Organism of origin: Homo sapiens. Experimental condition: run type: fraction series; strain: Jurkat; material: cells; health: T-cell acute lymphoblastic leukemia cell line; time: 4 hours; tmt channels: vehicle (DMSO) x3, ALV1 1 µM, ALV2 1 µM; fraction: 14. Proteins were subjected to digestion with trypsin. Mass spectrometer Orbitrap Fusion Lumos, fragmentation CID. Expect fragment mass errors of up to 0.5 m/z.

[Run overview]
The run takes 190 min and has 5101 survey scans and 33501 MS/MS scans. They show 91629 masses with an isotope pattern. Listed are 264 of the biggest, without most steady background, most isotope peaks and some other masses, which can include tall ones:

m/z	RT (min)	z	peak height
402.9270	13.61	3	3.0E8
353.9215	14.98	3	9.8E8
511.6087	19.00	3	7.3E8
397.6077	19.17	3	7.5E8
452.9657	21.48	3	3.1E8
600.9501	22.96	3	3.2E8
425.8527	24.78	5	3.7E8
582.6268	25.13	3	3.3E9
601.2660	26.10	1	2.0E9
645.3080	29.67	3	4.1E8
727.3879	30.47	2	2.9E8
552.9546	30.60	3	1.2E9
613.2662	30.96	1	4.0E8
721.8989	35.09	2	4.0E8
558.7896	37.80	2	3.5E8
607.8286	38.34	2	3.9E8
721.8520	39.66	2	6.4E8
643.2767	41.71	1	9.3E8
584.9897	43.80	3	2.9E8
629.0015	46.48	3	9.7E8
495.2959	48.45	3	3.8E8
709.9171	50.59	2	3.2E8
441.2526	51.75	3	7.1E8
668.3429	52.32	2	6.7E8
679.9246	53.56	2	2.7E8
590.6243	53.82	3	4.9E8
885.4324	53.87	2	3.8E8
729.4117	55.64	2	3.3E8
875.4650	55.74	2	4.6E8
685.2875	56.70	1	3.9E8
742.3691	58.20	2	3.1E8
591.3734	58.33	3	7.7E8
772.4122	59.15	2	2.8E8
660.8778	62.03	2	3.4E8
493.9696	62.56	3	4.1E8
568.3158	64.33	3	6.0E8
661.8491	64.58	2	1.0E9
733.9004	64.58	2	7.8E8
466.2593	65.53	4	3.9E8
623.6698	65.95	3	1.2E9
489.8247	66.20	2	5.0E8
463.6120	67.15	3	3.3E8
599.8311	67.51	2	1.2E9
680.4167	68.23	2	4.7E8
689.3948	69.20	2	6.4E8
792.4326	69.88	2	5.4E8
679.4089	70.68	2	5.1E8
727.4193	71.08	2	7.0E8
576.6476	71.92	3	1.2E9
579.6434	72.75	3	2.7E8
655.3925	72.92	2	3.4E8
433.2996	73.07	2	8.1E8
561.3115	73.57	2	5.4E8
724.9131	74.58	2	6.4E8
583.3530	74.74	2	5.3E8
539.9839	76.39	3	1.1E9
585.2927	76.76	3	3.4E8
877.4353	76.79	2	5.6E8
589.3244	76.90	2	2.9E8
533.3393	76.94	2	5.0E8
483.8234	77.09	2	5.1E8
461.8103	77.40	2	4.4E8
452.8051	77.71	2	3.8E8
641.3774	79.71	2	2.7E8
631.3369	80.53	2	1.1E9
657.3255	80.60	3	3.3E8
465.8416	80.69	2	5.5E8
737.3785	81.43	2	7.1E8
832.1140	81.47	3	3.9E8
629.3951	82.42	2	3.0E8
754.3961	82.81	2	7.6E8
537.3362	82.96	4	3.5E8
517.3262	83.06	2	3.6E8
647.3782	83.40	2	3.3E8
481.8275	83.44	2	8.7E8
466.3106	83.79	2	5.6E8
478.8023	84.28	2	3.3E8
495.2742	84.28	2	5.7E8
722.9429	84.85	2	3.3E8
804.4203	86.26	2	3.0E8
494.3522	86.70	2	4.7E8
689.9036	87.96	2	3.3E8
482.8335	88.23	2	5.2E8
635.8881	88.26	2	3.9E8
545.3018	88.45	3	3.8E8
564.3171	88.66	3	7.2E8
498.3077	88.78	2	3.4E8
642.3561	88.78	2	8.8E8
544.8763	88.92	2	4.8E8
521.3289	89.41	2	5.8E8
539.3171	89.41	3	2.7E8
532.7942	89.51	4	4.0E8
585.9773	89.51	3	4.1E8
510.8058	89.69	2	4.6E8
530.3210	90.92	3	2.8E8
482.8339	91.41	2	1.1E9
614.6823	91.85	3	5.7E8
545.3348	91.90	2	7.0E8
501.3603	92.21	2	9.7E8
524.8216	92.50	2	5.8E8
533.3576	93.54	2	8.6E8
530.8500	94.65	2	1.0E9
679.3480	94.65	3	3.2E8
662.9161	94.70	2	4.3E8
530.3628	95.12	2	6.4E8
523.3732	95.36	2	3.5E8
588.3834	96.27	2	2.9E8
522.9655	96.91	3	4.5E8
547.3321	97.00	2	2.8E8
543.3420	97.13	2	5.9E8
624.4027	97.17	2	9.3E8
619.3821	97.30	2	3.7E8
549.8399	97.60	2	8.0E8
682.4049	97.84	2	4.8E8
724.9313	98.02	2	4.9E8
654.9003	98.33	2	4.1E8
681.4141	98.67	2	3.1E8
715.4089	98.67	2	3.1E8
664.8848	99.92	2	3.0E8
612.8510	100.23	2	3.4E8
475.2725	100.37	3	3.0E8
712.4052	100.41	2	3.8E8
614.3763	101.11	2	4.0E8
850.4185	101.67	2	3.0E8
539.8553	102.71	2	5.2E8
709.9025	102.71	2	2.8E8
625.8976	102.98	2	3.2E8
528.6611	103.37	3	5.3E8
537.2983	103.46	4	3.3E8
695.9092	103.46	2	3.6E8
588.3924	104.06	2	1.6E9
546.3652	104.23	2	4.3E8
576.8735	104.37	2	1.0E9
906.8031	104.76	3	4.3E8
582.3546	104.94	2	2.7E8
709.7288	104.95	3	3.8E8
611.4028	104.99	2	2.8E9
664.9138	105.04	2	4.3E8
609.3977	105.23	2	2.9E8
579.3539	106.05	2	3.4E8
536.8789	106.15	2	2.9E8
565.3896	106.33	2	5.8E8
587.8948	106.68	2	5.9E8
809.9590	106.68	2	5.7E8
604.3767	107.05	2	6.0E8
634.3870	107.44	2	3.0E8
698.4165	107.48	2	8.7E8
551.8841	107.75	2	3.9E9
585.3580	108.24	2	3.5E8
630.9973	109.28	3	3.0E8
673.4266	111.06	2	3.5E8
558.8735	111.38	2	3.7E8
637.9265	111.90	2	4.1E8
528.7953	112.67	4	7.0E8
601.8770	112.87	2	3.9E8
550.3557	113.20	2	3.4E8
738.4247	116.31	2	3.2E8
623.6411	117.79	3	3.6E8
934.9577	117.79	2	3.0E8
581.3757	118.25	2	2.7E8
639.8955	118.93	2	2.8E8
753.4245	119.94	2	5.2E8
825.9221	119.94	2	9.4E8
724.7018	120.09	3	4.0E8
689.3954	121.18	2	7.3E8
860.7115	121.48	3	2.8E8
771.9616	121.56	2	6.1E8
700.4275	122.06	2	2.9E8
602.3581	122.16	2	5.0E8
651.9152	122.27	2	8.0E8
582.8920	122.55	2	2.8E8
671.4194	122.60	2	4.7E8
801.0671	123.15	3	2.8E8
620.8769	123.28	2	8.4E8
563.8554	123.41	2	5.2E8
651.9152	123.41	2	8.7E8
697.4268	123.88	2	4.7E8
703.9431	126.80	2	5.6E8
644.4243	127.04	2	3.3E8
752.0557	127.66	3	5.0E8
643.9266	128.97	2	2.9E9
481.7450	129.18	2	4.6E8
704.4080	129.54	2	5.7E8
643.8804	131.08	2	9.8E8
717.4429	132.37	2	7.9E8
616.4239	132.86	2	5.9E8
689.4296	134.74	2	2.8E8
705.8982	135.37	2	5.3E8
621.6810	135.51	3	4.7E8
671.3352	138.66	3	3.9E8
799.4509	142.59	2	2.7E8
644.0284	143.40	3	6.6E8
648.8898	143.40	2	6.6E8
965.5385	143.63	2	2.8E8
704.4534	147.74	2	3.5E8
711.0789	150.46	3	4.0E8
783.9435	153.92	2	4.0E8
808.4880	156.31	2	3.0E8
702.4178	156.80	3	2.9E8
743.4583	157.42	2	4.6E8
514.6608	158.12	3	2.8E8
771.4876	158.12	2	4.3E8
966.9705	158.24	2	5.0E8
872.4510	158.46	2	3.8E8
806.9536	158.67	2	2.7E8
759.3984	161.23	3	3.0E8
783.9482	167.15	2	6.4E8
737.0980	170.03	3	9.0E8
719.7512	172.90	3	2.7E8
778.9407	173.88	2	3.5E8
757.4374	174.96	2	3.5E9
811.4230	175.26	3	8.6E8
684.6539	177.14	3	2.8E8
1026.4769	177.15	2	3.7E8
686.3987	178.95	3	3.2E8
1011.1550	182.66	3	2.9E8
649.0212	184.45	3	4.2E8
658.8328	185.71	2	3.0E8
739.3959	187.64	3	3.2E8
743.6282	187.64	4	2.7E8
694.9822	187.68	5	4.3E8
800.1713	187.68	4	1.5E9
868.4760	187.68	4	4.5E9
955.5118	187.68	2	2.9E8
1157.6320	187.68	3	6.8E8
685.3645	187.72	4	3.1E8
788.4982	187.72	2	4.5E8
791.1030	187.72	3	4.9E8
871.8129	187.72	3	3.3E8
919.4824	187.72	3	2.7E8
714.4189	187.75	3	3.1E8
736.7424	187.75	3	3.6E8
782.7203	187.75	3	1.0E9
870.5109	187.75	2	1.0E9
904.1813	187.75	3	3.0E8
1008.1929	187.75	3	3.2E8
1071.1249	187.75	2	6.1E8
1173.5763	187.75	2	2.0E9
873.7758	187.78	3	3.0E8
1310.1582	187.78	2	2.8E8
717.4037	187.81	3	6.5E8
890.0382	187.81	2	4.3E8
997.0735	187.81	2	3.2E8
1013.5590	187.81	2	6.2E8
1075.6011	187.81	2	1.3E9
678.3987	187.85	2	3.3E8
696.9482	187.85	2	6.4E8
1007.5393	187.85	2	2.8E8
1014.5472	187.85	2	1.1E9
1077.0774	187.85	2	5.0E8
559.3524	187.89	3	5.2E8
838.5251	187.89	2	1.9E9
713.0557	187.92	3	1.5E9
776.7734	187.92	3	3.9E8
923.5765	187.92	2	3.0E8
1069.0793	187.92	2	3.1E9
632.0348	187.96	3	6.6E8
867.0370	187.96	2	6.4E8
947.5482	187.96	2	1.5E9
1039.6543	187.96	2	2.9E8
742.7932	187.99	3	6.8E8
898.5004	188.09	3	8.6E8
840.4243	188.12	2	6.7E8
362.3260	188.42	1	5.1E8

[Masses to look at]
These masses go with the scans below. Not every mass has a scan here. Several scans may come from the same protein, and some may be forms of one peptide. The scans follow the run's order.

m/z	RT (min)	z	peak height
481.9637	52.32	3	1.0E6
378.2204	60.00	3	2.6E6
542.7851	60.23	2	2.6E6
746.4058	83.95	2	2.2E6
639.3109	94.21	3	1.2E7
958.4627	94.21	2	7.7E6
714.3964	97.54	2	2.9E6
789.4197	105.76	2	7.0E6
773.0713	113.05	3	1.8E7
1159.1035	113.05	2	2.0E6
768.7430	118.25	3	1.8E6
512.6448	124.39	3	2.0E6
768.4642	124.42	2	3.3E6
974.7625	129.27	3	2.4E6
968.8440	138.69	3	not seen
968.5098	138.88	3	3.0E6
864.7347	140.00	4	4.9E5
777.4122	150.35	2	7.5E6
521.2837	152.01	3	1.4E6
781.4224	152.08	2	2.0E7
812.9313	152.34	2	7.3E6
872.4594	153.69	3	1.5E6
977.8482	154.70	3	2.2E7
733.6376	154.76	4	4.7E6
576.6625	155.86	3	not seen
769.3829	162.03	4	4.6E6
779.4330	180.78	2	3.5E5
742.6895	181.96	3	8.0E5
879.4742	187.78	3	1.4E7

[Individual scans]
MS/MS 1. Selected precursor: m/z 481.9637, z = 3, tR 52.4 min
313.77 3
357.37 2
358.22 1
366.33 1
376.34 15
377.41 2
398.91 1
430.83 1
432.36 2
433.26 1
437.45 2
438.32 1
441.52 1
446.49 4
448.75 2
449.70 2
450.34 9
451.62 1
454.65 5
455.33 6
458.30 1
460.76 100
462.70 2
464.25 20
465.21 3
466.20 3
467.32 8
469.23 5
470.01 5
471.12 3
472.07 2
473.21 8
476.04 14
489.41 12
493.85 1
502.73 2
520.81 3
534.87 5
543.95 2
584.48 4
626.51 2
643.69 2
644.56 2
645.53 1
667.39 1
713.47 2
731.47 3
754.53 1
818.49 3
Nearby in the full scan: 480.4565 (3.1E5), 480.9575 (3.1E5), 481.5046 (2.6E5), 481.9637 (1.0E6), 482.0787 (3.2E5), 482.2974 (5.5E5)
First choice: (+229.16)-QIIM(+15.99)SHLK(+229.16) (confidence 0.99)
From: Zinc finger BED domain-containing protein 4 (ZBED4, O75132)
Fragment annotation: 376.34 = y1 +K(+229.16), 489.41 = y2 +L, 313.77 = y3 2+ +H, 584.48 = b3 +(+229.16)-QII, 731.47 = b4 +M(+15.99), 818.49 = b5 +S, 476.04 = prec-H2O 3+, 377.41 = y1 isotope

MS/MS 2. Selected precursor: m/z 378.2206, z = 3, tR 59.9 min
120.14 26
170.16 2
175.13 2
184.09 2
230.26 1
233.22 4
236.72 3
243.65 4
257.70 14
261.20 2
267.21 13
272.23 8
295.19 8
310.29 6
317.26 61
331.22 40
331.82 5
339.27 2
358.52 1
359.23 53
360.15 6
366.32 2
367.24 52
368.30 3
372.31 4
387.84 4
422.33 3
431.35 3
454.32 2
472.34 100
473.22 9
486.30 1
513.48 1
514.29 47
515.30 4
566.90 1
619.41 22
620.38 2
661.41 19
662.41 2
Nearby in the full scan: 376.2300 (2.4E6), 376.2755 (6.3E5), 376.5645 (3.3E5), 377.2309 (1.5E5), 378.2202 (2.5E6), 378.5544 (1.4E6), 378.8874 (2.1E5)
First choice: (+229.16)-HFFISPR (confidence 0.99)
From: Zinc finger BED domain-containing protein 4 (ZBED4, O75132)
Fragment annotation: 272.23 = y2 +PR, 359.23 = y3 +S, 472.34 = y4 +I, 236.72 = y4 2+, 619.41 = y5 +F, 310.29 = y5 2+, 367.24 = b1 +(+229.16)-H, 514.29 = b2 +F, 257.70 = b2 2+, 661.41 = b3 +F, 331.22 = b3 2+, 387.84 = b4 2+ +I, 431.35 = b5 2+ +S, 422.33 = b5-H2O 2+, 339.27 = a1, 120.14 = imm F, 360.15 = y3 isotope, 368.30 = b1 isotope, 473.22 = y4 isotope, 515.30 = b2 isotope, 620.38 = y5 isotope, 662.41 = b3 isotope

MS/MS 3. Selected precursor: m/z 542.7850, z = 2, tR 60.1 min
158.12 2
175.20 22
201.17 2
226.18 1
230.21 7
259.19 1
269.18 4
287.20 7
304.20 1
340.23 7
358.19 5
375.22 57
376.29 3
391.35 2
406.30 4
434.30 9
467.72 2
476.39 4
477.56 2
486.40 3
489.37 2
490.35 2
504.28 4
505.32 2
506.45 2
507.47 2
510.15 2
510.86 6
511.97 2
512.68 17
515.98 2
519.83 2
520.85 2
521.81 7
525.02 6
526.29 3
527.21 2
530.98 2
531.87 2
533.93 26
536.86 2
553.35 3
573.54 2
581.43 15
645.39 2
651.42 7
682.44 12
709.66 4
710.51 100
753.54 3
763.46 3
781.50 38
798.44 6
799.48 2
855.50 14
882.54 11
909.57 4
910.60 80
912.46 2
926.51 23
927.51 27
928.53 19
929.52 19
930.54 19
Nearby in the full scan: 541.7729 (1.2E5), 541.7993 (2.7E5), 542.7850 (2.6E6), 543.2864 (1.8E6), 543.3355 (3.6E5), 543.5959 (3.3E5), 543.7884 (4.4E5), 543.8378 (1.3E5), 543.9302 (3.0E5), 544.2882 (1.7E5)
First choice: (+229.16)-GFFEAER (confidence 0.99)
From: E3 ubiquitin-protein ligase makorin-3 (MKRN3, Q13064)
Fragment annotation: 175.20 = y1 +R, 304.20 = y2 +E, 375.22 = y3 +A, 504.28 = y4 +E, 651.42 = y5 +F, 798.44 = y6 +F, 434.30 = b2 +(+229.16)-GF, 581.43 = b3 +F, 710.51 = b4 +E, 781.50 = b5 +A, 910.60 = b6 +E, 158.12 = y1-NH3, 358.19 = y3-NH3, 486.40 = y4-H2O, 763.46 = b5-H2O, 406.30 = a2, 553.35 = a3, 682.44 = a4, 753.54 = a5, 882.54 = a6, 533.93 = prec-H2O 2+, 376.29 = y3 isotope, 799.48 = y6 isotope

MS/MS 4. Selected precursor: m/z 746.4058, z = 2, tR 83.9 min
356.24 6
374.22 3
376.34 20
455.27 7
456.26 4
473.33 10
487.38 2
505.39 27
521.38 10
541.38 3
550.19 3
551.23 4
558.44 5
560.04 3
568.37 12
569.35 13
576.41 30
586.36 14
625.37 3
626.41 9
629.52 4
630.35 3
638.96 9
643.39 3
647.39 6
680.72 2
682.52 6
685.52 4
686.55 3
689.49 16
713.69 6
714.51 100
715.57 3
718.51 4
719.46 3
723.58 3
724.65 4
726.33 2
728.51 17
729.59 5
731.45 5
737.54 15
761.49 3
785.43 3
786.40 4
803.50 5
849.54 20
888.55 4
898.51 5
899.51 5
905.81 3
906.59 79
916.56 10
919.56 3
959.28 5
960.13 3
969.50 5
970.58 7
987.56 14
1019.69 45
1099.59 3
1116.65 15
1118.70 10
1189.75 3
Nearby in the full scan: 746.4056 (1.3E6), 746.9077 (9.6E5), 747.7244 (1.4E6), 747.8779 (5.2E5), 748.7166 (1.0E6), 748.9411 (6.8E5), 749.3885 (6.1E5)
First choice: NTSAVLGC(+57.02)LAEK(+229.16) (confidence 0.99)
From: RING finger and SPRY domain-containing protein 1 (RSPRY1, Q96DX4)
Fragment annotation: 376.34 = y1 +K(+229.16), 505.39 = y2 +E, 576.41 = y3 +A, 689.49 = y4 +L, 849.54 = y5 +C(+57.02), 906.59 = y6 +G, 1019.69 = y7 +L, 1118.70 = y8 +V, 560.04 = y8 2+, 1189.75 = y9 +A, 638.96 = y10 2+ +S, 374.22 = b4, 473.33 = b5 +V, 586.36 = b6 +L, 643.39 = b7 +G, 803.50 = b8 +C(+57.02), 916.56 = b9 +L, 987.56 = b10 +A, 1116.65 = b11 +E, 487.38 = y2-H2O, 356.24 = b4-H2O, 455.27 = b5-H2O, 568.37 = b6-H2O, 569.35 = b6-NH3, 625.37 = b7-H2O, 626.41 = b7-NH3, 785.43 = b8-H2O, 786.40 = b8-NH3, 898.51 = b9-H2O, 899.51 = b9-NH3, 969.50 = b10-H2O, 970.58 = b10-NH3, 1099.59 = b11-NH3, 737.54 = prec-H2O 2+

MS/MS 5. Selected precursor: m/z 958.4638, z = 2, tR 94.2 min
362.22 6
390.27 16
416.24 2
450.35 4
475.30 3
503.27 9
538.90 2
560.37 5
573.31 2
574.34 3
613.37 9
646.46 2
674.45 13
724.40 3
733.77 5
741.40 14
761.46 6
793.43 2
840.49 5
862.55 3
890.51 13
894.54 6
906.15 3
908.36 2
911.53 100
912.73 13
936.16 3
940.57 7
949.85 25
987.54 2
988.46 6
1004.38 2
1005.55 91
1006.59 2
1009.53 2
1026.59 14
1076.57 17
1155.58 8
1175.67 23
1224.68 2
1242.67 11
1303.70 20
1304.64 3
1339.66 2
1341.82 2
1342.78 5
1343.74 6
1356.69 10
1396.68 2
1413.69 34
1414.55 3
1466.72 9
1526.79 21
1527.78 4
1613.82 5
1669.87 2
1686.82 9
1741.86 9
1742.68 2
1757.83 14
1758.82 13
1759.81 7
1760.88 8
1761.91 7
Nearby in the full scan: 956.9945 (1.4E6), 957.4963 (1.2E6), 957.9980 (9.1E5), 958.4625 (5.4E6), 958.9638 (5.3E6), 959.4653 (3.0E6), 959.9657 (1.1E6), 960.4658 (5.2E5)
First choice: (+229.16)-C(+57.02)LGNSEDAVQYFQR (confidence 0.99)
From: Tetratricopeptide repeat protein 39C (TTC39C, Q8N584)
Fragment annotation: 450.35 = y3 +FQR, 613.37 = y4 +Y, 741.40 = y5 +Q, 840.49 = y6 +V, 911.53 = y7 +A, 1026.59 = y8 +D, 1155.58 = y9 +E, 1242.67 = y10 +S, 1356.69 = y11 +N, 1413.69 = y12 +G, 1526.79 = y13 +L, 390.27 = b1 +(+229.16)-C(+57.02), 503.27 = b2 +L, 560.37 = b3 +G, 674.45 = b4 +N, 761.46 = b5 +S, 890.51 = b6 +E, 1005.55 = b7 +D, 1076.57 = b8 +A, 1175.67 = b9 +V, 1303.70 = b10 +Q, 1466.72 = b11 +Y, 1613.82 = b12 +F, 1741.86 = b13 +Q, 724.40 = y5-NH3, 894.54 = y7-NH3, 1009.53 = y8-NH3, 1224.68 = y10-H2O, 1339.66 = y11-NH3, 1396.68 = y12-NH3, 987.54 = b7-H2O, 988.46 = b7-NH3, 362.22 = a1, 475.30 = a2, 646.46 = a4, 862.55 = a6, 949.85 = prec-H2O 2+, 912.73 = y7 isotope, 1006.59 = b7 isotope, 1304.64 = b10 isotope, 1414.55 = y12 isotope, 1527.78 = y13 isotope, 1742.68 = b13 isotope

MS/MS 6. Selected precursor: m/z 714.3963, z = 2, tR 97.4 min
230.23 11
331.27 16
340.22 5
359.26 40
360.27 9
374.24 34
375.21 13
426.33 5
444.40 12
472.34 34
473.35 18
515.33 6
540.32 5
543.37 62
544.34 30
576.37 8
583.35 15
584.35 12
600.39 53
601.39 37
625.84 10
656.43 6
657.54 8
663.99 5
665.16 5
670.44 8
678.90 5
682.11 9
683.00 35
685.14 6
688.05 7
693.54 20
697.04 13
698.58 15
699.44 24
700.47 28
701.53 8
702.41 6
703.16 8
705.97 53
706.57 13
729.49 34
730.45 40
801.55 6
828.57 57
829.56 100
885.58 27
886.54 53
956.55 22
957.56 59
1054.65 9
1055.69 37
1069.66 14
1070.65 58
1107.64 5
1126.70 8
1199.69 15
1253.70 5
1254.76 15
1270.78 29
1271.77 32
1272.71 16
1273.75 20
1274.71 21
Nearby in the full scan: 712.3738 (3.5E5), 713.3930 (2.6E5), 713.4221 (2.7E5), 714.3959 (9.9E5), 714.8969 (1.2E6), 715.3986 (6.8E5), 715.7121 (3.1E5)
First choice: (+229.16)-ELAWVPEAQR (confidence 0.99)
From: Zinc finger protein neuro-d4 (DPF1, Q92782)
Fragment annotation: 374.24 = y3 +AQR, 600.39 = y5 +PE, 699.44 = y6 +V, 885.58 = y7 +W, 956.55 = y8 +A, 1069.66 = y9 +L, 359.26 = b1 +(+229.16)-E, 472.34 = b2 +L, 543.37 = b3 +A, 729.49 = b4 +W, 828.57 = b5 +V, 1054.65 = b7 +PE, 1253.70 = b9 +AQ, 583.35 = y5-NH3, 1107.64 = b8-H2O, 331.27 = a1, 444.40 = a2, 515.33 = a3, 360.27 = b1 isotope, 544.34 = b3 isotope

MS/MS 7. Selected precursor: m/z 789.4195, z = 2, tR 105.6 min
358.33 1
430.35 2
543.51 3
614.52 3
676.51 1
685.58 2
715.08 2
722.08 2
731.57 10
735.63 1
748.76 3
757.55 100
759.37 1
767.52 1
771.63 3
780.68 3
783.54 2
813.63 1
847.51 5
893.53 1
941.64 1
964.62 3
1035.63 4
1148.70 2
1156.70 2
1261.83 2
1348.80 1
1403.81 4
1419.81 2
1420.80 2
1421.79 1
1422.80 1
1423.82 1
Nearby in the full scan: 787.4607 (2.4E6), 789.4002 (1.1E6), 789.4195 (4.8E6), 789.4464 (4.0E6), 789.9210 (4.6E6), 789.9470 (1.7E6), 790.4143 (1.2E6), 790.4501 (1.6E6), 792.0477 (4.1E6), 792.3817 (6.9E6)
First choice: (+229.16)-QM(+15.99)NIDVATWVR (confidence 0.90)
From: Serine/threonine-protein kinase N1 (PKN1, Q16512)
Fragment annotation: 731.57 = y6, 847.51 = b5, 1403.81 = b10, 543.51 = y4-H2O, 614.52 = y5-H2O, 780.68 = prec-H2O 2+

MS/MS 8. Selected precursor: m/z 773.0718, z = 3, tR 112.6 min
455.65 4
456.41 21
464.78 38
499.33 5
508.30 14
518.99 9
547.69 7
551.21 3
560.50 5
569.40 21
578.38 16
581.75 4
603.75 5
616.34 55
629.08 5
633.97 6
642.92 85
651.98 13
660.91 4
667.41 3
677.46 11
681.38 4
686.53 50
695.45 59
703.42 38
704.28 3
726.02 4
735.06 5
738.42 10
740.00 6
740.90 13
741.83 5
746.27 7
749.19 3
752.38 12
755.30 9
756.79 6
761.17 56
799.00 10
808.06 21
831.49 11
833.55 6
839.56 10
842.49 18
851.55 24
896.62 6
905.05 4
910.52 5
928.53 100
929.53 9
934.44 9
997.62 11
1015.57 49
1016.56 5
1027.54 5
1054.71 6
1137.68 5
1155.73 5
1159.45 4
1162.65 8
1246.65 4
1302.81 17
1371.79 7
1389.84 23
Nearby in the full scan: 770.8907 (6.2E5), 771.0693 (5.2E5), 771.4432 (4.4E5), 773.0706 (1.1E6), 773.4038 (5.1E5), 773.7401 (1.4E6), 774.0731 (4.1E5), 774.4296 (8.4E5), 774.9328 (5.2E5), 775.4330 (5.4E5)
First choice: (+229.16)-LIPNATGTGTFSPGASPGSEAR (confidence 0.99)
From: Serine/threonine-protein kinase N1 (PKN1, Q16512)
Fragment annotation: 616.34 = y6, 703.42 = y7 +S, 831.49 = y9 +GA, 928.53 = y10 +P, 464.78 = y10 2+, 1015.57 = y11 +S, 508.30 = y11 2+, 1162.65 = y12 +F, 581.75 = y12 2+, 660.91 = y14 2+ +GT, 740.00 = y16 2+ +GT, 456.41 = b2 +(+229.16)-LI, 667.41 = b4 +PN, 738.42 = b5 +A, 839.56 = b6 +T, 896.62 = b7 +G, 997.62 = b8 +T, 1054.71 = b9 +G, 1155.73 = b10 +T, 578.38 = b10 2+, 1302.81 = b11 +F, 1389.84 = b12 +S, 695.45 = b12 2+, 808.06 = b15 2+ +PGA, 851.55 = b16 2+ +S, 910.52 = y10-H2O, 1246.65 = y13-NH3, 1137.68 = b10-H2O, 642.92 = b11-H2O 2+, 1371.79 = b12-H2O, 686.53 = b12-H2O 2+, 735.06 = b13-H2O 2+, 799.00 = b15-H2O 2+, 842.49 = b16-H2O 2+, 651.98 = b11 2+ or y14-H2O 2+, 704.28 = y7 isotope, 929.53 = y10 isotope, 1016.56 = y11 isotope

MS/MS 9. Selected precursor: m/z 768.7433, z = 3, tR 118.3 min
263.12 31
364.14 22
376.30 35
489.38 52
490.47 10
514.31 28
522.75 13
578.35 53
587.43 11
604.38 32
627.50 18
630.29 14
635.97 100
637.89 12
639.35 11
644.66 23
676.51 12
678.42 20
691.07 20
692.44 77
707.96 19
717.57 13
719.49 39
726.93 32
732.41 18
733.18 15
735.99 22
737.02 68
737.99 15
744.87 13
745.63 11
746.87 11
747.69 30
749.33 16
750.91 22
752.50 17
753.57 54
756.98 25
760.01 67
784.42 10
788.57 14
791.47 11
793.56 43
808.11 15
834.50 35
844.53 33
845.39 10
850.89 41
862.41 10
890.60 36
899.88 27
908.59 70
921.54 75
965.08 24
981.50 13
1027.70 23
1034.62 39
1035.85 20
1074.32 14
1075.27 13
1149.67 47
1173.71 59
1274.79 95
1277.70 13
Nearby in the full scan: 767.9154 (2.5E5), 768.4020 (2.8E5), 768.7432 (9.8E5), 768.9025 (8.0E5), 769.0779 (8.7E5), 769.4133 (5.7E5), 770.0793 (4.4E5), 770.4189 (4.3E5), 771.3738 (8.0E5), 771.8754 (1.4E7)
First choice: none found

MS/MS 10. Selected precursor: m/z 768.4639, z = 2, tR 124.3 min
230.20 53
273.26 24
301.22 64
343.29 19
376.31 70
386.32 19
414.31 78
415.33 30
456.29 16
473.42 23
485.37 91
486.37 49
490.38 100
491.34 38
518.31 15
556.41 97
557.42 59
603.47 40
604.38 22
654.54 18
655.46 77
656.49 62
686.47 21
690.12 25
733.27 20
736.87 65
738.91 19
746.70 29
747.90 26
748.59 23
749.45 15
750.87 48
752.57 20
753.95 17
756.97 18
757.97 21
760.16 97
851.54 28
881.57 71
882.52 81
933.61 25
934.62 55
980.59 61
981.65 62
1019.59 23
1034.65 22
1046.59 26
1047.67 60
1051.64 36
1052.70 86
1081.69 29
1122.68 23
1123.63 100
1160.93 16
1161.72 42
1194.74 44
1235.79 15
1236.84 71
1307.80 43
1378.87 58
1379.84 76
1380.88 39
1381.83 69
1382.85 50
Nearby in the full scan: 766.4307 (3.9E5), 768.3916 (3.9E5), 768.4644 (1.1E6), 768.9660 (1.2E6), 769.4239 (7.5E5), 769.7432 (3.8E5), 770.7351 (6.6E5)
First choice: (+229.16)-ALAAVDYINK(+229.16) (confidence 0.99)
From: Alpha-2-HS-glycoprotein (AHSG, P12763, Bos taurus), a common contaminant
Fragment annotation: 376.31 = y1 +K(+229.16), 490.38 = y2 +N, 603.47 = y3 +I, 881.57 = y5 +DY, 980.59 = y6 +V, 1051.64 = y7 +A, 1122.68 = y8 +A, 1235.79 = y9 +L, 301.22 = b1 +(+229.16)-A, 414.31 = b2 +L, 485.37 = b3 +A, 556.41 = b4 +A, 655.46 = b5 +V, 933.61 = b7 +DY, 1046.59 = b8 +I, 1034.65 = y7-NH3, 752.57 = b6-H2O, 273.26 = a1, 386.32 = a2, 415.33 = b2 isotope, 491.34 = y2 isotope

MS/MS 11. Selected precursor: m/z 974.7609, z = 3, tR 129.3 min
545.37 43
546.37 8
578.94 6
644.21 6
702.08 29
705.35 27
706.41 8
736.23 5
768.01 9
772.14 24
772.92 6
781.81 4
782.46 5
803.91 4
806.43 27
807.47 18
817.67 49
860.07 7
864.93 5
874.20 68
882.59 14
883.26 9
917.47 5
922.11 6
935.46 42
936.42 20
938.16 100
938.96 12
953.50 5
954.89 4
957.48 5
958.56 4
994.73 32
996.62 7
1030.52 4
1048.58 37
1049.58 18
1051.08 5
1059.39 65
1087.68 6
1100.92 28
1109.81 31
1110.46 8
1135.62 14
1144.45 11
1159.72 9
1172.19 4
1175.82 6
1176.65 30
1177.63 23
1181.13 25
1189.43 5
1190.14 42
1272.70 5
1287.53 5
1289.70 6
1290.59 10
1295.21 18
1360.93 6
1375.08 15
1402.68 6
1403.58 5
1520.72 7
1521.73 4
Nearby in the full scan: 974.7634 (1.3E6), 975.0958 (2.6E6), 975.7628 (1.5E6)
First choice: (+229.16)-PC(+57.02)GHSDLC(+57.02)MDC(+57.02)ALQLETC(+57.02)PLC(+57.02)R (confidence 0.99)
From: RING finger and SPRY domain-containing protein 1 (RSPRY1, Q96DX4)
Fragment annotation: 545.37 = y4, 705.35 = y5 +C(+57.02), 806.43 = y6 +T, 935.46 = y7 +E, 1048.58 = y8 +L, 1176.65 = y9 +Q, 1289.70 = y10 +L, 1520.72 = y12 +C(+57.02)A, 1190.14 = y19 2+, 996.62 = b7, 578.94 = b8 2+ +C(+57.02), 1287.53 = b9 +M, 1402.68 = b10 +D, 702.08 = b10 2+, 781.81 = b11 2+ +C(+57.02), 817.67 = b12 2+ +A, 874.20 = b13 2+ +L, 938.16 = b14 2+ +Q, 994.73 = b15 2+ +L, 1059.39 = b16 2+ +E, 1109.81 = b17 2+ +T, 917.47 = y7-H2O, 1030.52 = y8-H2O, 1272.70 = y10-NH3, 864.93 = b13-H2O 2+, 546.37 = y4 isotope, 706.41 = y5 isotope, 807.47 = y6 isotope, 936.42 = y7 isotope, 1049.58 = y8 isotope, 1177.63 = y9 isotope, 1403.58 = b10 isotope, 1521.73 = y12 isotope

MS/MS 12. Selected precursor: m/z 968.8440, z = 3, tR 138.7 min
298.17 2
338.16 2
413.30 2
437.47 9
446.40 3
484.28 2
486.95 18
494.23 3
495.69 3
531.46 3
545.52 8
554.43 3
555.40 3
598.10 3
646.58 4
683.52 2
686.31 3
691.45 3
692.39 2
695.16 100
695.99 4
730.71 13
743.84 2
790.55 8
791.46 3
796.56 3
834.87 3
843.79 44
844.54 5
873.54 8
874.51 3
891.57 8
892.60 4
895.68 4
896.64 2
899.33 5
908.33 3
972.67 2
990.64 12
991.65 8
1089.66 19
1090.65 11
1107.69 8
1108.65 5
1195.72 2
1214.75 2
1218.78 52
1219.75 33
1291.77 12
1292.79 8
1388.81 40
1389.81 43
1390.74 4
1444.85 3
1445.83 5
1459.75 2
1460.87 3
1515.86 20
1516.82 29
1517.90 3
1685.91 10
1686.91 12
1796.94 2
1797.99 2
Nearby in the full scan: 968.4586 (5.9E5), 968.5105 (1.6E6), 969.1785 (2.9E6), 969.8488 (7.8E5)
First choice: (+229.16)-TVTC(+57.02)VTVVEPEAPPSPDVLQAATHR via the M+1 peak (confidence 0.99)
From: PHD and RING finger domain-containing protein 1 (PHRF1, Q9P1Y6)
Fragment annotation: 413.30 = y3 +THR, 484.28 = y4 +A, 683.52 = y6 +QA, 796.56 = y7 +L, 895.68 = y8 +V, 1107.69 = y10 +PD, 554.43 = y10 2+, 598.10 = y11 2+ +S, 1291.77 = y12 +P, 646.58 = y12 2+, 1388.81 = y13 +P, 695.16 = y13 2+, 1459.75 = y14 +A, 730.71 = y14 2+, 1685.91 = y16 +PE, 843.79 = y16 2+, 908.33 = y17 2+ +E, 531.46 = b3 +(+229.16)-TVT, 691.45 = b4 +C(+57.02), 790.55 = b5 +V, 891.57 = b6 +T, 990.64 = b7 +V, 1089.66 = b8 +V, 1218.78 = b9 +E, 1444.85 = b11 +PE, 1515.86 = b12 +A, 873.54 = b6-H2O, 972.67 = b7-H2O, 692.39 = b4 isotope, 791.46 = b5 isotope, 874.51 = b6-H2O isotope, 892.60 = b6 isotope, 896.64 = y8 isotope, 991.65 = b7 isotope, 1108.65 = y10 isotope, 1219.75 = b9 isotope, 1292.79 = y12 isotope, 1389.81 = y13 isotope, 1686.91 = y16 isotope

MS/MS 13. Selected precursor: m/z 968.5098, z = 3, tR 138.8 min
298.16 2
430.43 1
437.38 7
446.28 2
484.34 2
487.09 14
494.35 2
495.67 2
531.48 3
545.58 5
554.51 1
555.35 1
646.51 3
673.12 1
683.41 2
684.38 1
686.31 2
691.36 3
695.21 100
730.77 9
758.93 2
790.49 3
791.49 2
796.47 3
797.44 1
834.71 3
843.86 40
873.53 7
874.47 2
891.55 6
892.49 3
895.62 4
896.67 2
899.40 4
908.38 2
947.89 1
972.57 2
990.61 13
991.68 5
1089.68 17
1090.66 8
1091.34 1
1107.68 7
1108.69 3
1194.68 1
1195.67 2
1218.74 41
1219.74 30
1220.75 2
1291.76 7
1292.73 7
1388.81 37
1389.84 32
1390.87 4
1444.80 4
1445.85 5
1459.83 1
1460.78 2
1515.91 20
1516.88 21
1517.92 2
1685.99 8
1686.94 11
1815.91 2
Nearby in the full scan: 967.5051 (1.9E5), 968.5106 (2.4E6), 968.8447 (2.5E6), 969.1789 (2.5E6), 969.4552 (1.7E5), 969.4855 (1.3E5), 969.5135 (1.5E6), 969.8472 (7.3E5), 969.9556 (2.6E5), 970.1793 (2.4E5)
First choice: (+229.16)-TVTC(+57.02)VTVVEPEAPPSPDVLQAATHR (confidence 0.99)
From: PHD and RING finger domain-containing protein 1 (PHRF1, Q9P1Y6)
Fragment annotation: 484.34 = y4, 555.35 = y5 +A, 683.41 = y6 +Q, 796.47 = y7 +L, 895.62 = y8 +V, 1107.68 = y10 +PD, 1194.68 = y11 +S, 1291.76 = y12 +P, 646.51 = y12 2+, 1388.81 = y13 +P, 695.21 = y13 2+, 1459.83 = y14 +A, 730.77 = y14 2+, 1685.99 = y16 +PE, 843.86 = y16 2+, 908.38 = y17 2+ +E, 531.48 = b3 +(+229.16)-TVT, 691.36 = b4 +C(+57.02), 790.49 = b5 +V, 891.55 = b6 +T, 990.61 = b7 +V, 1089.68 = b8 +V, 1218.74 = b9 +E, 1444.80 = b11 +PE, 1515.91 = b12 +A, 834.71 = y16-H2O 2+, 873.53 = b6-H2O, 972.57 = b7-H2O, 487.09 = b7-H2O 2+ or y14 3+, 684.38 = y6 isotope, 791.49 = b5 isotope, 797.44 = y7 isotope, 874.47 = b6-H2O isotope, 892.49 = b6 isotope, 896.67 = y8 isotope, 991.68 = b7 isotope, 1108.69 = y10 isotope, 1219.74 = b9 isotope, 1292.73 = y12 isotope, 1389.84 = y13 isotope, 1516.88 = b12 isotope, 1686.94 = y16 isotope

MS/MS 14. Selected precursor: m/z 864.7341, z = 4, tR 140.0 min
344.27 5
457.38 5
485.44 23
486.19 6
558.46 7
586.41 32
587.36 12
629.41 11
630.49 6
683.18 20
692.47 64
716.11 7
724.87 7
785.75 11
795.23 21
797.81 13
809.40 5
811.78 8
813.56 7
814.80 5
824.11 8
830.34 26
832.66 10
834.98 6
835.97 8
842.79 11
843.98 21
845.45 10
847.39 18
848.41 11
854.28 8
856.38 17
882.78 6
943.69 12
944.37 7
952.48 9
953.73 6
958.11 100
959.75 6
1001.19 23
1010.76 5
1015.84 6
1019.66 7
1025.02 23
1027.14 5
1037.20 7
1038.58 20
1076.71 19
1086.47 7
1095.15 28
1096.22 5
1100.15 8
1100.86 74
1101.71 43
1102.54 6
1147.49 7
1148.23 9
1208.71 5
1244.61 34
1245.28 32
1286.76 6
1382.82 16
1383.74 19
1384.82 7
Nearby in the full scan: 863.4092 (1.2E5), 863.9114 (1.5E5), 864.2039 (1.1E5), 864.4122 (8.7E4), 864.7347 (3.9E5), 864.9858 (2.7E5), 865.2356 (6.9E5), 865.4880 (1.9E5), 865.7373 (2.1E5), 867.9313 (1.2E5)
First choice: (+229.16)-NITAPSRPPPGLTGQK(+229.16)PPLSTWDNSPLR (confidence 0.90)
From: Trinucleotide repeat-containing gene 6A protein (TNRC6A, Q8NDV7)
Fragment annotation: 586.41 = y5, 1382.82 = y12, 797.81 = y20 3+, 1244.61 = y21 2+ +P, 344.27 = b1 +(+229.16)-N, 457.38 = b2 +I, 558.46 = b3 +T, 629.41 = b4 +A, 813.56 = b6 +PS, 485.44 = b7 2+ +R, 716.11 = b12 2+, 795.23 = b14 2+ +TG, 1086.47 = b17 2+ +QK(+229.16)P, 952.48 = b7-NH3, 1038.58 = y27 3+ or a8, 587.36 = y5 isotope

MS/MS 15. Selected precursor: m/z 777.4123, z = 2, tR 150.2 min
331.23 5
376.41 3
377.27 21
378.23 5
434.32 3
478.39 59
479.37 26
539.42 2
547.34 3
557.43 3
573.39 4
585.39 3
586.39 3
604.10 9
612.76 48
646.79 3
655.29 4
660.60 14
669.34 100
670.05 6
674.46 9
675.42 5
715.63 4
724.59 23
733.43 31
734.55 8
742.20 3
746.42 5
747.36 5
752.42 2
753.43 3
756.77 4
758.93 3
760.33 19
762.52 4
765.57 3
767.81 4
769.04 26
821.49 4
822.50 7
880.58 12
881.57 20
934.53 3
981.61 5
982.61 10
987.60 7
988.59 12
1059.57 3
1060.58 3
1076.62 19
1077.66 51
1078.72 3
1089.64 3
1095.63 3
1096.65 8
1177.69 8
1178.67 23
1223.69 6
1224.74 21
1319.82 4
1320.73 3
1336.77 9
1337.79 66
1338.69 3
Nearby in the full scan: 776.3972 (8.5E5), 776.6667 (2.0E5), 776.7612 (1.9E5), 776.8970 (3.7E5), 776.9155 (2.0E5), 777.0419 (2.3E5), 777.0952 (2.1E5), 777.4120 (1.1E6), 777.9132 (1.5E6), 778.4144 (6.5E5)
First choice: (+229.16)-FTPGTFTNQIQA (confidence 0.99)
From: Small ribosomal subunit protein uS2 (RPSA, P08865) (or a close relative)
Fragment annotation: 331.23 = y3 +IQA, 573.39 = y5 +NQ, 674.46 = y6 +T, 821.49 = y7 +F, 1076.62 = y10 +PGT, 1177.69 = y11 +T, 377.27 = b1 +(+229.16)-F, 478.39 = b2 +T, 733.43 = b5 +PGT, 880.58 = b6 +F, 981.61 = b7 +T, 1095.63 = b8 +N, 1223.69 = b9 +Q, 1336.77 = b10 +I, 1059.57 = y10-NH3, 557.43 = b3-H2O, 1077.66 = b8-H2O, 1319.82 = b10-NH3, 547.34 = a3, 378.23 = b1 isotope, 675.42 = y6 isotope, 734.55 = b5 isotope, 1320.73 = b10-NH3 isotope

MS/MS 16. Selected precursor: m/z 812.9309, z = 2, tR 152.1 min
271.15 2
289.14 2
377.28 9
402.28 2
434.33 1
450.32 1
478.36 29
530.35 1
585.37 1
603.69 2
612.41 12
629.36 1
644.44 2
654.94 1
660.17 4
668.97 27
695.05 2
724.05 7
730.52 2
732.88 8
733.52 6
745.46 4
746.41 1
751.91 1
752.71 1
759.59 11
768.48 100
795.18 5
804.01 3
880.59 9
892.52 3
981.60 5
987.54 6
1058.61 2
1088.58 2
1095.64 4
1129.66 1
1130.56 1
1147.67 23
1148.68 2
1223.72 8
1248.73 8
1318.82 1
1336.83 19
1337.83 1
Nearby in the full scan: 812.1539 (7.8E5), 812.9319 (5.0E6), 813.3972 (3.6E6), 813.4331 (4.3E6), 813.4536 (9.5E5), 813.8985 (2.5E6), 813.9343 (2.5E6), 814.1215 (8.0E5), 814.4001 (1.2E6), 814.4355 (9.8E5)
Compared with scan 15, this peptide measures about 71.04 Da heavier. Recurring here: that scan's b1, b2, b5, b6, b7, b8, b9 and b10. Shifted by that mass: scan 15's y3 to 402.28 (y4 here), y5 to 644.44 (y6 here), y6 to 745.46 (y7 here), y7 to 892.52 (y8 here), y10 to 1147.67 (y11 here).
First choice: (+229.16)-FTPGTFTNQIQAA (confidence 0.99)
From: Small ribosomal subunit protein uS2 (RPSA, P08865) (or a close relative)
Fragment annotation: 289.14 = y3 +QAA, 402.28 = y4 +I, 530.35 = y5 +Q, 644.44 = y6 +N, 745.46 = y7 +T, 892.52 = y8 +F, 1147.67 = y11 +PGT, 1248.73 = y12 +T, 377.28 = b1 +(+229.16)-F, 478.36 = b2 +T, 733.52 = b5 +PGT, 880.59 = b6 +F, 981.60 = b7 +T, 1095.64 = b8 +N, 1223.72 = b9 +Q, 1336.83 = b10 +I, 1129.66 = y11-H2O, 1318.82 = b10-H2O, 450.32 = a2, 804.01 = prec-H2O 2+, 746.41 = y7 isotope, 1148.68 = y11 isotope, 1337.83 = b10 isotope

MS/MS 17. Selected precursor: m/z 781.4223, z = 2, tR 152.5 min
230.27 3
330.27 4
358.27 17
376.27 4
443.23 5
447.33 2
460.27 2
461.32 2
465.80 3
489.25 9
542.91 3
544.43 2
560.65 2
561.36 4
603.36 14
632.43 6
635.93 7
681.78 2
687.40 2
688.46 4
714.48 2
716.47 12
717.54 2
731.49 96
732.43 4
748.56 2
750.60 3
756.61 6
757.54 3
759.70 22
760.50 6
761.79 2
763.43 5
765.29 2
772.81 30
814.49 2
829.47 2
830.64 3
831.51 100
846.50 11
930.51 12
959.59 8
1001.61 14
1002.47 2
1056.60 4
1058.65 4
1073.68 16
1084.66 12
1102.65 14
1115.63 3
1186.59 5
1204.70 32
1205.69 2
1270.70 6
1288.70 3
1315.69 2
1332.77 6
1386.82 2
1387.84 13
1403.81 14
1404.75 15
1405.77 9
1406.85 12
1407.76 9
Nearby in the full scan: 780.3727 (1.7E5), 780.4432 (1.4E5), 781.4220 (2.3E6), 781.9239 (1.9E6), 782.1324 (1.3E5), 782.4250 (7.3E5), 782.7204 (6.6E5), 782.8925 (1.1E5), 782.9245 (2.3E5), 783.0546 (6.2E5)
Relative to scan 7, this peptide measures about 15.99 Da lighter. Recurring here: that scan's y6. Moved by the same mass: that scan's b5 to 831.51, b10 to 1387.84.
First choice: (+229.16)-QMNIDVATWVR (confidence 0.99)
From: Serine/threonine-protein kinase N1 (PKN1, Q16512)
Fragment annotation: 460.27 = y3 +WVR, 561.36 = y4 +T, 632.43 = y5 +A, 731.49 = y6 +V, 846.50 = y7 +D, 959.59 = y8 +I, 1073.68 = y9 +N, 1204.70 = y10 +M, 358.27 = b1 +(+229.16)-Q, 489.25 = b2 +M, 603.36 = b3 +N, 716.47 = b4 +I, 831.51 = b5 +D, 930.51 = b6 +V, 1001.61 = b7 +A, 1102.65 = b8 +T, 1288.70 = b9 +W, 1387.84 = b10 +V, 443.23 = y3-NH3, 544.43 = y4-NH3, 714.48 = y6-NH3, 829.47 = y7-NH3, 1056.60 = y9-NH3, 1186.59 = y10-H2O, 814.49 = b5-NH3, 1084.66 = b8-H2O, 1270.70 = b9-H2O, 330.27 = a1, 461.32 = a2, 688.46 = a4, 772.81 = prec-H2O 2+, 717.54 = b4 isotope, 732.43 = y6 isotope, 1002.47 = b7 isotope, 1205.69 = y10 isotope

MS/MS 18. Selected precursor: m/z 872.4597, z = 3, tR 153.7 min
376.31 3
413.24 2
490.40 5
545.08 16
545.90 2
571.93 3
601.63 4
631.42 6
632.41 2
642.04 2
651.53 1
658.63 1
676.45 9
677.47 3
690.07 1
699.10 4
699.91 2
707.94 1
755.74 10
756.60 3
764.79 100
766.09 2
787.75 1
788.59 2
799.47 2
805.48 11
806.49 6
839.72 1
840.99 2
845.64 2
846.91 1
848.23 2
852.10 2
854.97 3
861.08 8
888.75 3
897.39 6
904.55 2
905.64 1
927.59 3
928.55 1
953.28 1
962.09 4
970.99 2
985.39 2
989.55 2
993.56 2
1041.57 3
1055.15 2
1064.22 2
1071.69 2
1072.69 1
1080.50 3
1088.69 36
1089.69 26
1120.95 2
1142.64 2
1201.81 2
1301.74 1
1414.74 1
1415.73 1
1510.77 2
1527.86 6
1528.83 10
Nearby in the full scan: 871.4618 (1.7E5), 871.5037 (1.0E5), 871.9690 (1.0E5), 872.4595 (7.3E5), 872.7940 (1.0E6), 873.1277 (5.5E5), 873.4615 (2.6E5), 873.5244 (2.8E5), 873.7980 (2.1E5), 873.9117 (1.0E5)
First choice: (+229.16)-GWGTPAQNTGTNLPSVEWNK(+229.16) (confidence 0.99)
From: Trinucleotide repeat-containing gene 6A protein (TNRC6A, Q8NDV7)
Fragment annotation: 376.31 = y1 +K(+229.16), 490.40 = y2 +N, 676.45 = y3 +W, 805.48 = y4 +E, 1088.69 = y7 +PSV, 545.08 = y7 2+, 601.63 = y8 2+ +L, 631.42 = b4, 927.59 = b7 +PAQ, 1041.57 = b8 +N, 1142.64 = b9 +T, 571.93 = b9 2+, 1414.74 = b12 +GTN, 1527.86 = b13 +L, 764.79 = b13 2+, 1071.69 = y7-NH3, 699.10 = b12-H2O 2+, 755.74 = b13-H2O 2+, 632.41 = b4 isotope, 677.47 = y3 isotope, 806.49 = y4 isotope, 928.55 = b7 isotope, 1072.69 = y7-NH3 isotope, 1089.69 = y7 isotope, 1415.73 = b12 isotope

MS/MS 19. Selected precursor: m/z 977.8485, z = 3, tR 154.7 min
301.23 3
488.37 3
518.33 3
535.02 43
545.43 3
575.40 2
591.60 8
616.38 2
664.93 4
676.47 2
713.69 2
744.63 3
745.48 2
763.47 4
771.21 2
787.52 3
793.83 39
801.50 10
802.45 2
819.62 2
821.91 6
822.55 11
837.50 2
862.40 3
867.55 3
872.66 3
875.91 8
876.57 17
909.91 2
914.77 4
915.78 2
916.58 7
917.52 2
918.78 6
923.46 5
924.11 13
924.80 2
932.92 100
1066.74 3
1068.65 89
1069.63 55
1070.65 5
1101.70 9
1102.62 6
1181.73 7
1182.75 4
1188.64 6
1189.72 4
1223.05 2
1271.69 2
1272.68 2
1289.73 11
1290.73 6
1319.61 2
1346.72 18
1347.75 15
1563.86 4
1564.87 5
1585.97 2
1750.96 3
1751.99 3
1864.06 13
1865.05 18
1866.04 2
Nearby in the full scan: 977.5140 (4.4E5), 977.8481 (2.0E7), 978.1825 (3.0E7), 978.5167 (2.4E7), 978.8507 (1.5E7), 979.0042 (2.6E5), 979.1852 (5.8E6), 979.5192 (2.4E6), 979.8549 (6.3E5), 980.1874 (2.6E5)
First choice: (+229.16)-APFNQEGQSTGPPPLIPGLGQQGAQGR (confidence 0.99)
From: pre-mRNA 3' end processing protein WDR33 (WDR33, Q9C0J8)
Fragment annotation: 488.37 = y5, 616.38 = y6 +Q, 801.50 = y8 +GQ, 1068.65 = y11 +PGL, 535.02 = y11 2+, 1181.73 = y12 +I, 591.60 = y12 2+, 1585.97 = y16, 793.83 = y16 2+, 821.91 = y17 2+ +G, 872.66 = y18 2+ +T, 301.23 = b1 +(+229.16)-A, 545.43 = b3 +PF, 787.52 = b5 +NQ, 916.58 = b6 +E, 1101.70 = b8 +GQ, 1188.64 = b9 +S, 1289.73 = b10 +T, 1346.72 = b11 +G, 1750.96 = b15, 875.91 = b15 2+, 1864.06 = b16 +I, 932.92 = b16 2+, 1271.69 = b10-H2O, 802.45 = y8 isotope, 917.52 = b6 isotope, 1069.63 = y11 isotope, 1102.62 = b8 isotope, 1182.75 = y12 isotope, 1189.72 = b9 isotope, 1290.73 = b10 isotope, 1347.75 = b11 isotope, 1751.99 = b15 isotope, 1865.05 = b16 isotope

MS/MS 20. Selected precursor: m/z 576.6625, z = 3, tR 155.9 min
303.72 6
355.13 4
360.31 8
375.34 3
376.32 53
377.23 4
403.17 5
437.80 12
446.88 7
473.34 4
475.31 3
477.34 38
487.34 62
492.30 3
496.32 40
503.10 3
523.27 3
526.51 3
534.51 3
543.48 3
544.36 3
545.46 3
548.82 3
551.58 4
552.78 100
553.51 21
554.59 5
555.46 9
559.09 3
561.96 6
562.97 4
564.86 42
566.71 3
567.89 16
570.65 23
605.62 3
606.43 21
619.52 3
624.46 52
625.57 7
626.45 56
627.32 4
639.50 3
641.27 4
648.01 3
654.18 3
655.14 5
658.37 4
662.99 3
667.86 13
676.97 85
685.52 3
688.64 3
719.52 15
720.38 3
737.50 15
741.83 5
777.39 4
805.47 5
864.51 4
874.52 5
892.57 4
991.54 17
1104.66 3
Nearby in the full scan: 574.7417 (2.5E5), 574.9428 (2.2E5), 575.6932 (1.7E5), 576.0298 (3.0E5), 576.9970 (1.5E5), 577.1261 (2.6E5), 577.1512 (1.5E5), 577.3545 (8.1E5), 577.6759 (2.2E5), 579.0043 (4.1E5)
First choice: (+229.16)-QDGQFSVLFTK(+229.16) (confidence 0.99)
From: Alpha-2-HS-glycoprotein (AHSG, P12763, Bos taurus), a common contaminant
Fragment annotation: 376.32 = y1 +K(+229.16), 477.34 = y2 +T, 624.46 = y3 +F, 737.50 = y4 +L, 473.34 = b2 +(+229.16)-QD, 658.37 = b4 +GQ, 805.47 = b5 +F, 892.57 = b6 +S, 446.88 = b6 2+, 991.54 = b7 +V, 496.32 = b7 2+, 1104.66 = b8 +L, 552.78 = b8 2+, 626.45 = b9 2+ +F, 676.97 = b10 2+ +T, 606.43 = y3-H2O, 719.52 = y4-H2O, 437.80 = b6-H2O 2+, 487.34 = b7-H2O 2+, 667.86 = b10-H2O 2+, 570.65 = prec-H2O 3+, 377.23 = y1 isotope, 625.57 = y3 isotope, 720.38 = y4-H2O isotope

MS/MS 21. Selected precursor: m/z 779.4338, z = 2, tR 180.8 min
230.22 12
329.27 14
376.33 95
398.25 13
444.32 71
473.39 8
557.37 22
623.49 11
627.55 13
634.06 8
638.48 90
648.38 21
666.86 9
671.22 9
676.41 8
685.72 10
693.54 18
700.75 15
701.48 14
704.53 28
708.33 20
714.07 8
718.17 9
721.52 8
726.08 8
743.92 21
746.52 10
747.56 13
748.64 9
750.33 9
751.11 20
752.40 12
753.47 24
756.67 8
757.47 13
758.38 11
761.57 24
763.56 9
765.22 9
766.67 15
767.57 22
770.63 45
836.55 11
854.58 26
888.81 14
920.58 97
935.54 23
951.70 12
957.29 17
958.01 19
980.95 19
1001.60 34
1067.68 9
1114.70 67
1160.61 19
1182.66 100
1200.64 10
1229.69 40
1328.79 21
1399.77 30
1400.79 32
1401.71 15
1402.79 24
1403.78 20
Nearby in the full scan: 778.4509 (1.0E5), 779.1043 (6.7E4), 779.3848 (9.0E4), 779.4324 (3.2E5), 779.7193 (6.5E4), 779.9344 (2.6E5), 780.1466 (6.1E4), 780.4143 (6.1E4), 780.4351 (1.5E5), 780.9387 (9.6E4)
First choice: (+229.16)-VN(+0.98)LFTDFDK(+229.16) (confidence 0.99)
From: Eukaryotic translation initiation factor 3 subunit B (EIF3B, P55884)
Fragment annotation: 376.33 = y1 +K(+229.16), 638.48 = y3 +FD, 753.47 = y4 +D, 854.58 = y5 +T, 1001.60 = y6 +F, 1114.70 = y7 +L, 1229.69 = y8 +N(+0.98), 329.27 = b1 +(+229.16)-V, 444.32 = b2 +N(+0.98), 557.37 = b3 +L, 704.53 = b4 +F, 920.58 = b6 +TD, 1067.68 = b7 +F, 1182.66 = b8 +D, 473.39 = y2-H2O, 836.55 = y5-H2O, 676.41 = a4, 770.63 = prec-H2O 2+

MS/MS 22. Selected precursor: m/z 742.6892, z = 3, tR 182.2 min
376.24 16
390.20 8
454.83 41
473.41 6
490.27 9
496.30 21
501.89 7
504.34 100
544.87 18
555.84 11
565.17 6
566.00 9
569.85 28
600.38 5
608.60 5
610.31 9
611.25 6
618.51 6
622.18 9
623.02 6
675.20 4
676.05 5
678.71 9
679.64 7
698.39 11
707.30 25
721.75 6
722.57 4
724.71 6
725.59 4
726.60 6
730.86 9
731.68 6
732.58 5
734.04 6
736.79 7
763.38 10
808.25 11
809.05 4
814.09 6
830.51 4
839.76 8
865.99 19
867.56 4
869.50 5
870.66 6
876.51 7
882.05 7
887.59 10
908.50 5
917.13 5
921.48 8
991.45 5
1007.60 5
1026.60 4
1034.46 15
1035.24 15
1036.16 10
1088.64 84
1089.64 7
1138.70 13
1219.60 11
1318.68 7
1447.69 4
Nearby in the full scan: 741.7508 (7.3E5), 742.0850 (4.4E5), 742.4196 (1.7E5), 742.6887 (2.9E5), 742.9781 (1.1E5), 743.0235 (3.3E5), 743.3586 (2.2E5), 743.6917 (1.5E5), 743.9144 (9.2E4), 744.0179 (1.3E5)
First choice: (+229.16)-EHPWEVMPDLYFYRD (confidence 0.99)
From: Small ribosomal subunit protein uS2 (RPSA, P08865) (or a close relative)
Fragment annotation: 600.38 = y4, 763.38 = y5 +Y, 876.51 = y6 +L, 991.45 = y7 +D, 1088.64 = y8 +P, 544.87 = y8 2+, 1219.60 = y9 +M, 610.31 = y9 2+, 1318.68 = y10 +V, 1447.69 = y11 +E, 865.99 = y13 2+ +PW, 908.50 = b5, 454.83 = b5 2+, 1007.60 = b6 +V, 504.34 = b6 2+, 1138.70 = b7 +M, 569.85 = b7 2+, 618.51 = b8 2+ +P, 676.05 = b9 2+ +D, 814.09 = b11 2+ +LY, 887.59 = b12 2+ +F, 698.39 = b14 3+ +YR, 496.30 = b2 or y7 2+, 1089.64 = y8 isotope

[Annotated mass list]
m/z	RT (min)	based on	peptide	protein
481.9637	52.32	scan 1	(+229.16)-QIIM(+15.99)SHLK(+229.16)	ZBED4
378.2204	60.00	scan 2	(+229.16)-HFFISPR	ZBED4
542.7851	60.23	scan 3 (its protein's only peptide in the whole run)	(+229.16)-GFFEAER	MKRN3 (rests on one peptide)
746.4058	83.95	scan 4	NTSAVLGC(+57.02)LAEK(+229.16)	RSPRY1
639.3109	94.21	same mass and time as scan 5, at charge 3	(+229.16)-C(+57.02)LGNSEDAVQYFQR	TTC39C
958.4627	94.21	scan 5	(+229.16)-C(+57.02)LGNSEDAVQYFQR	TTC39C
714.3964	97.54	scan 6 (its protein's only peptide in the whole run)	(+229.16)-ELAWVPEAQR	DPF1 (rests on one peptide)
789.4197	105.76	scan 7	(+229.16)-QM(+15.99)NIDVATWVR	PKN1
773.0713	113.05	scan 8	(+229.16)-LIPNATGTGTFSPGASPGSEAR	PKN1
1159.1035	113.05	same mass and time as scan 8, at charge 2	(+229.16)-LIPNATGTGTFSPGASPGSEAR	PKN1
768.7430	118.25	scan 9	no label	-
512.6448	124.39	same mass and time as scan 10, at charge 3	(+229.16)-ALAAVDYINK(+229.16)	AHSG of Bos taurus, a contaminant
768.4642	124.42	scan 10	(+229.16)-ALAAVDYINK(+229.16)	AHSG of Bos taurus, a contaminant
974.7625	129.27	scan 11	(+229.16)-PC(+57.02)GHSDLC(+57.02)MDC(+57.02)ALQLETC(+57.02)PLC(+57.02)R	RSPRY1
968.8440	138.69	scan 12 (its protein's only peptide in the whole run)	(+229.16)-TVTC(+57.02)VTVVEPEAPPSPDVLQAATHR via the M+1 peak	PHRF1 (rests on one peptide)
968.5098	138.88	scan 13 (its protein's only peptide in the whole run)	(+229.16)-TVTC(+57.02)VTVVEPEAPPSPDVLQAATHR	PHRF1 (rests on one peptide)
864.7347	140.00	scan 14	(+229.16)-NITAPSRPPPGLTGQK(+229.16)PPLSTWDNSPLR	TNRC6A
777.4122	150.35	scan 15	(+229.16)-FTPGTFTNQIQA	RPSA (or a close relative)
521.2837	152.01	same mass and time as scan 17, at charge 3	(+229.16)-QMNIDVATWVR	PKN1
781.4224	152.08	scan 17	(+229.16)-QMNIDVATWVR	PKN1
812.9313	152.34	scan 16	(+229.16)-FTPGTFTNQIQAA	RPSA (or a close relative)
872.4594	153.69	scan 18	(+229.16)-GWGTPAQNTGTNLPSVEWNK(+229.16)	TNRC6A
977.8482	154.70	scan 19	(+229.16)-APFNQEGQSTGPPPLIPGLGQQGAQGR	WDR33
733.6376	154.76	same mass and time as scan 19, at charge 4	(+229.16)-APFNQEGQSTGPPPLIPGLGQQGAQGR	WDR33
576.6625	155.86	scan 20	(+229.16)-QDGQFSVLFTK(+229.16)	AHSG of Bos taurus, a contaminant
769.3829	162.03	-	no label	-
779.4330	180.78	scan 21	(+229.16)-VN(+0.98)LFTDFDK(+229.16)	EIF3B
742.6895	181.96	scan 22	(+229.16)-EHPWEVMPDLYFYRD	RPSA (or a close relative)
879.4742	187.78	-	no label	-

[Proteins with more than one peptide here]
- Scans 1 and 2: 2 peptides of Zinc finger BED domain-containing protein 4 (ZBED4, O75132). These scans cover residues 123-129 and 714-721 of its 1171 residues.
- Scans 4 and 11: 2 peptides of RING finger and SPRY domain-containing protein 1 (RSPRY1, Q96DX4). These scans cover residues 201-212 and 541-562 of its 576 residues.
- Scans 7, 8 and 17: 2 peptides of Serine/threonine-protein kinase N1 (PKN1, Q16512). These scans cover residues 507-517 and 522-543 of its 942 residues.
- Scans 10 and 20: 2 peptides of Alpha-2-HS-glycoprotein (AHSG, P12763, Bos taurus), a common contaminant. These scans cover residues 41-50 and 121-131 of its 359 residues.
- Scans 14 and 18: 2 peptides of Trinucleotide repeat-containing gene 6A protein (TNRC6A, Q8NDV7). These scans cover residues 600-619 and 1726-1753 of its 1962 residues.
- Scans 15, 16 and 22: 3 peptides of Small ribosomal subunit protein uS2 (RPSA, P08865). These scans cover residues 103-115 and 192-206 of its 295 residues. Each could also come from a close relative.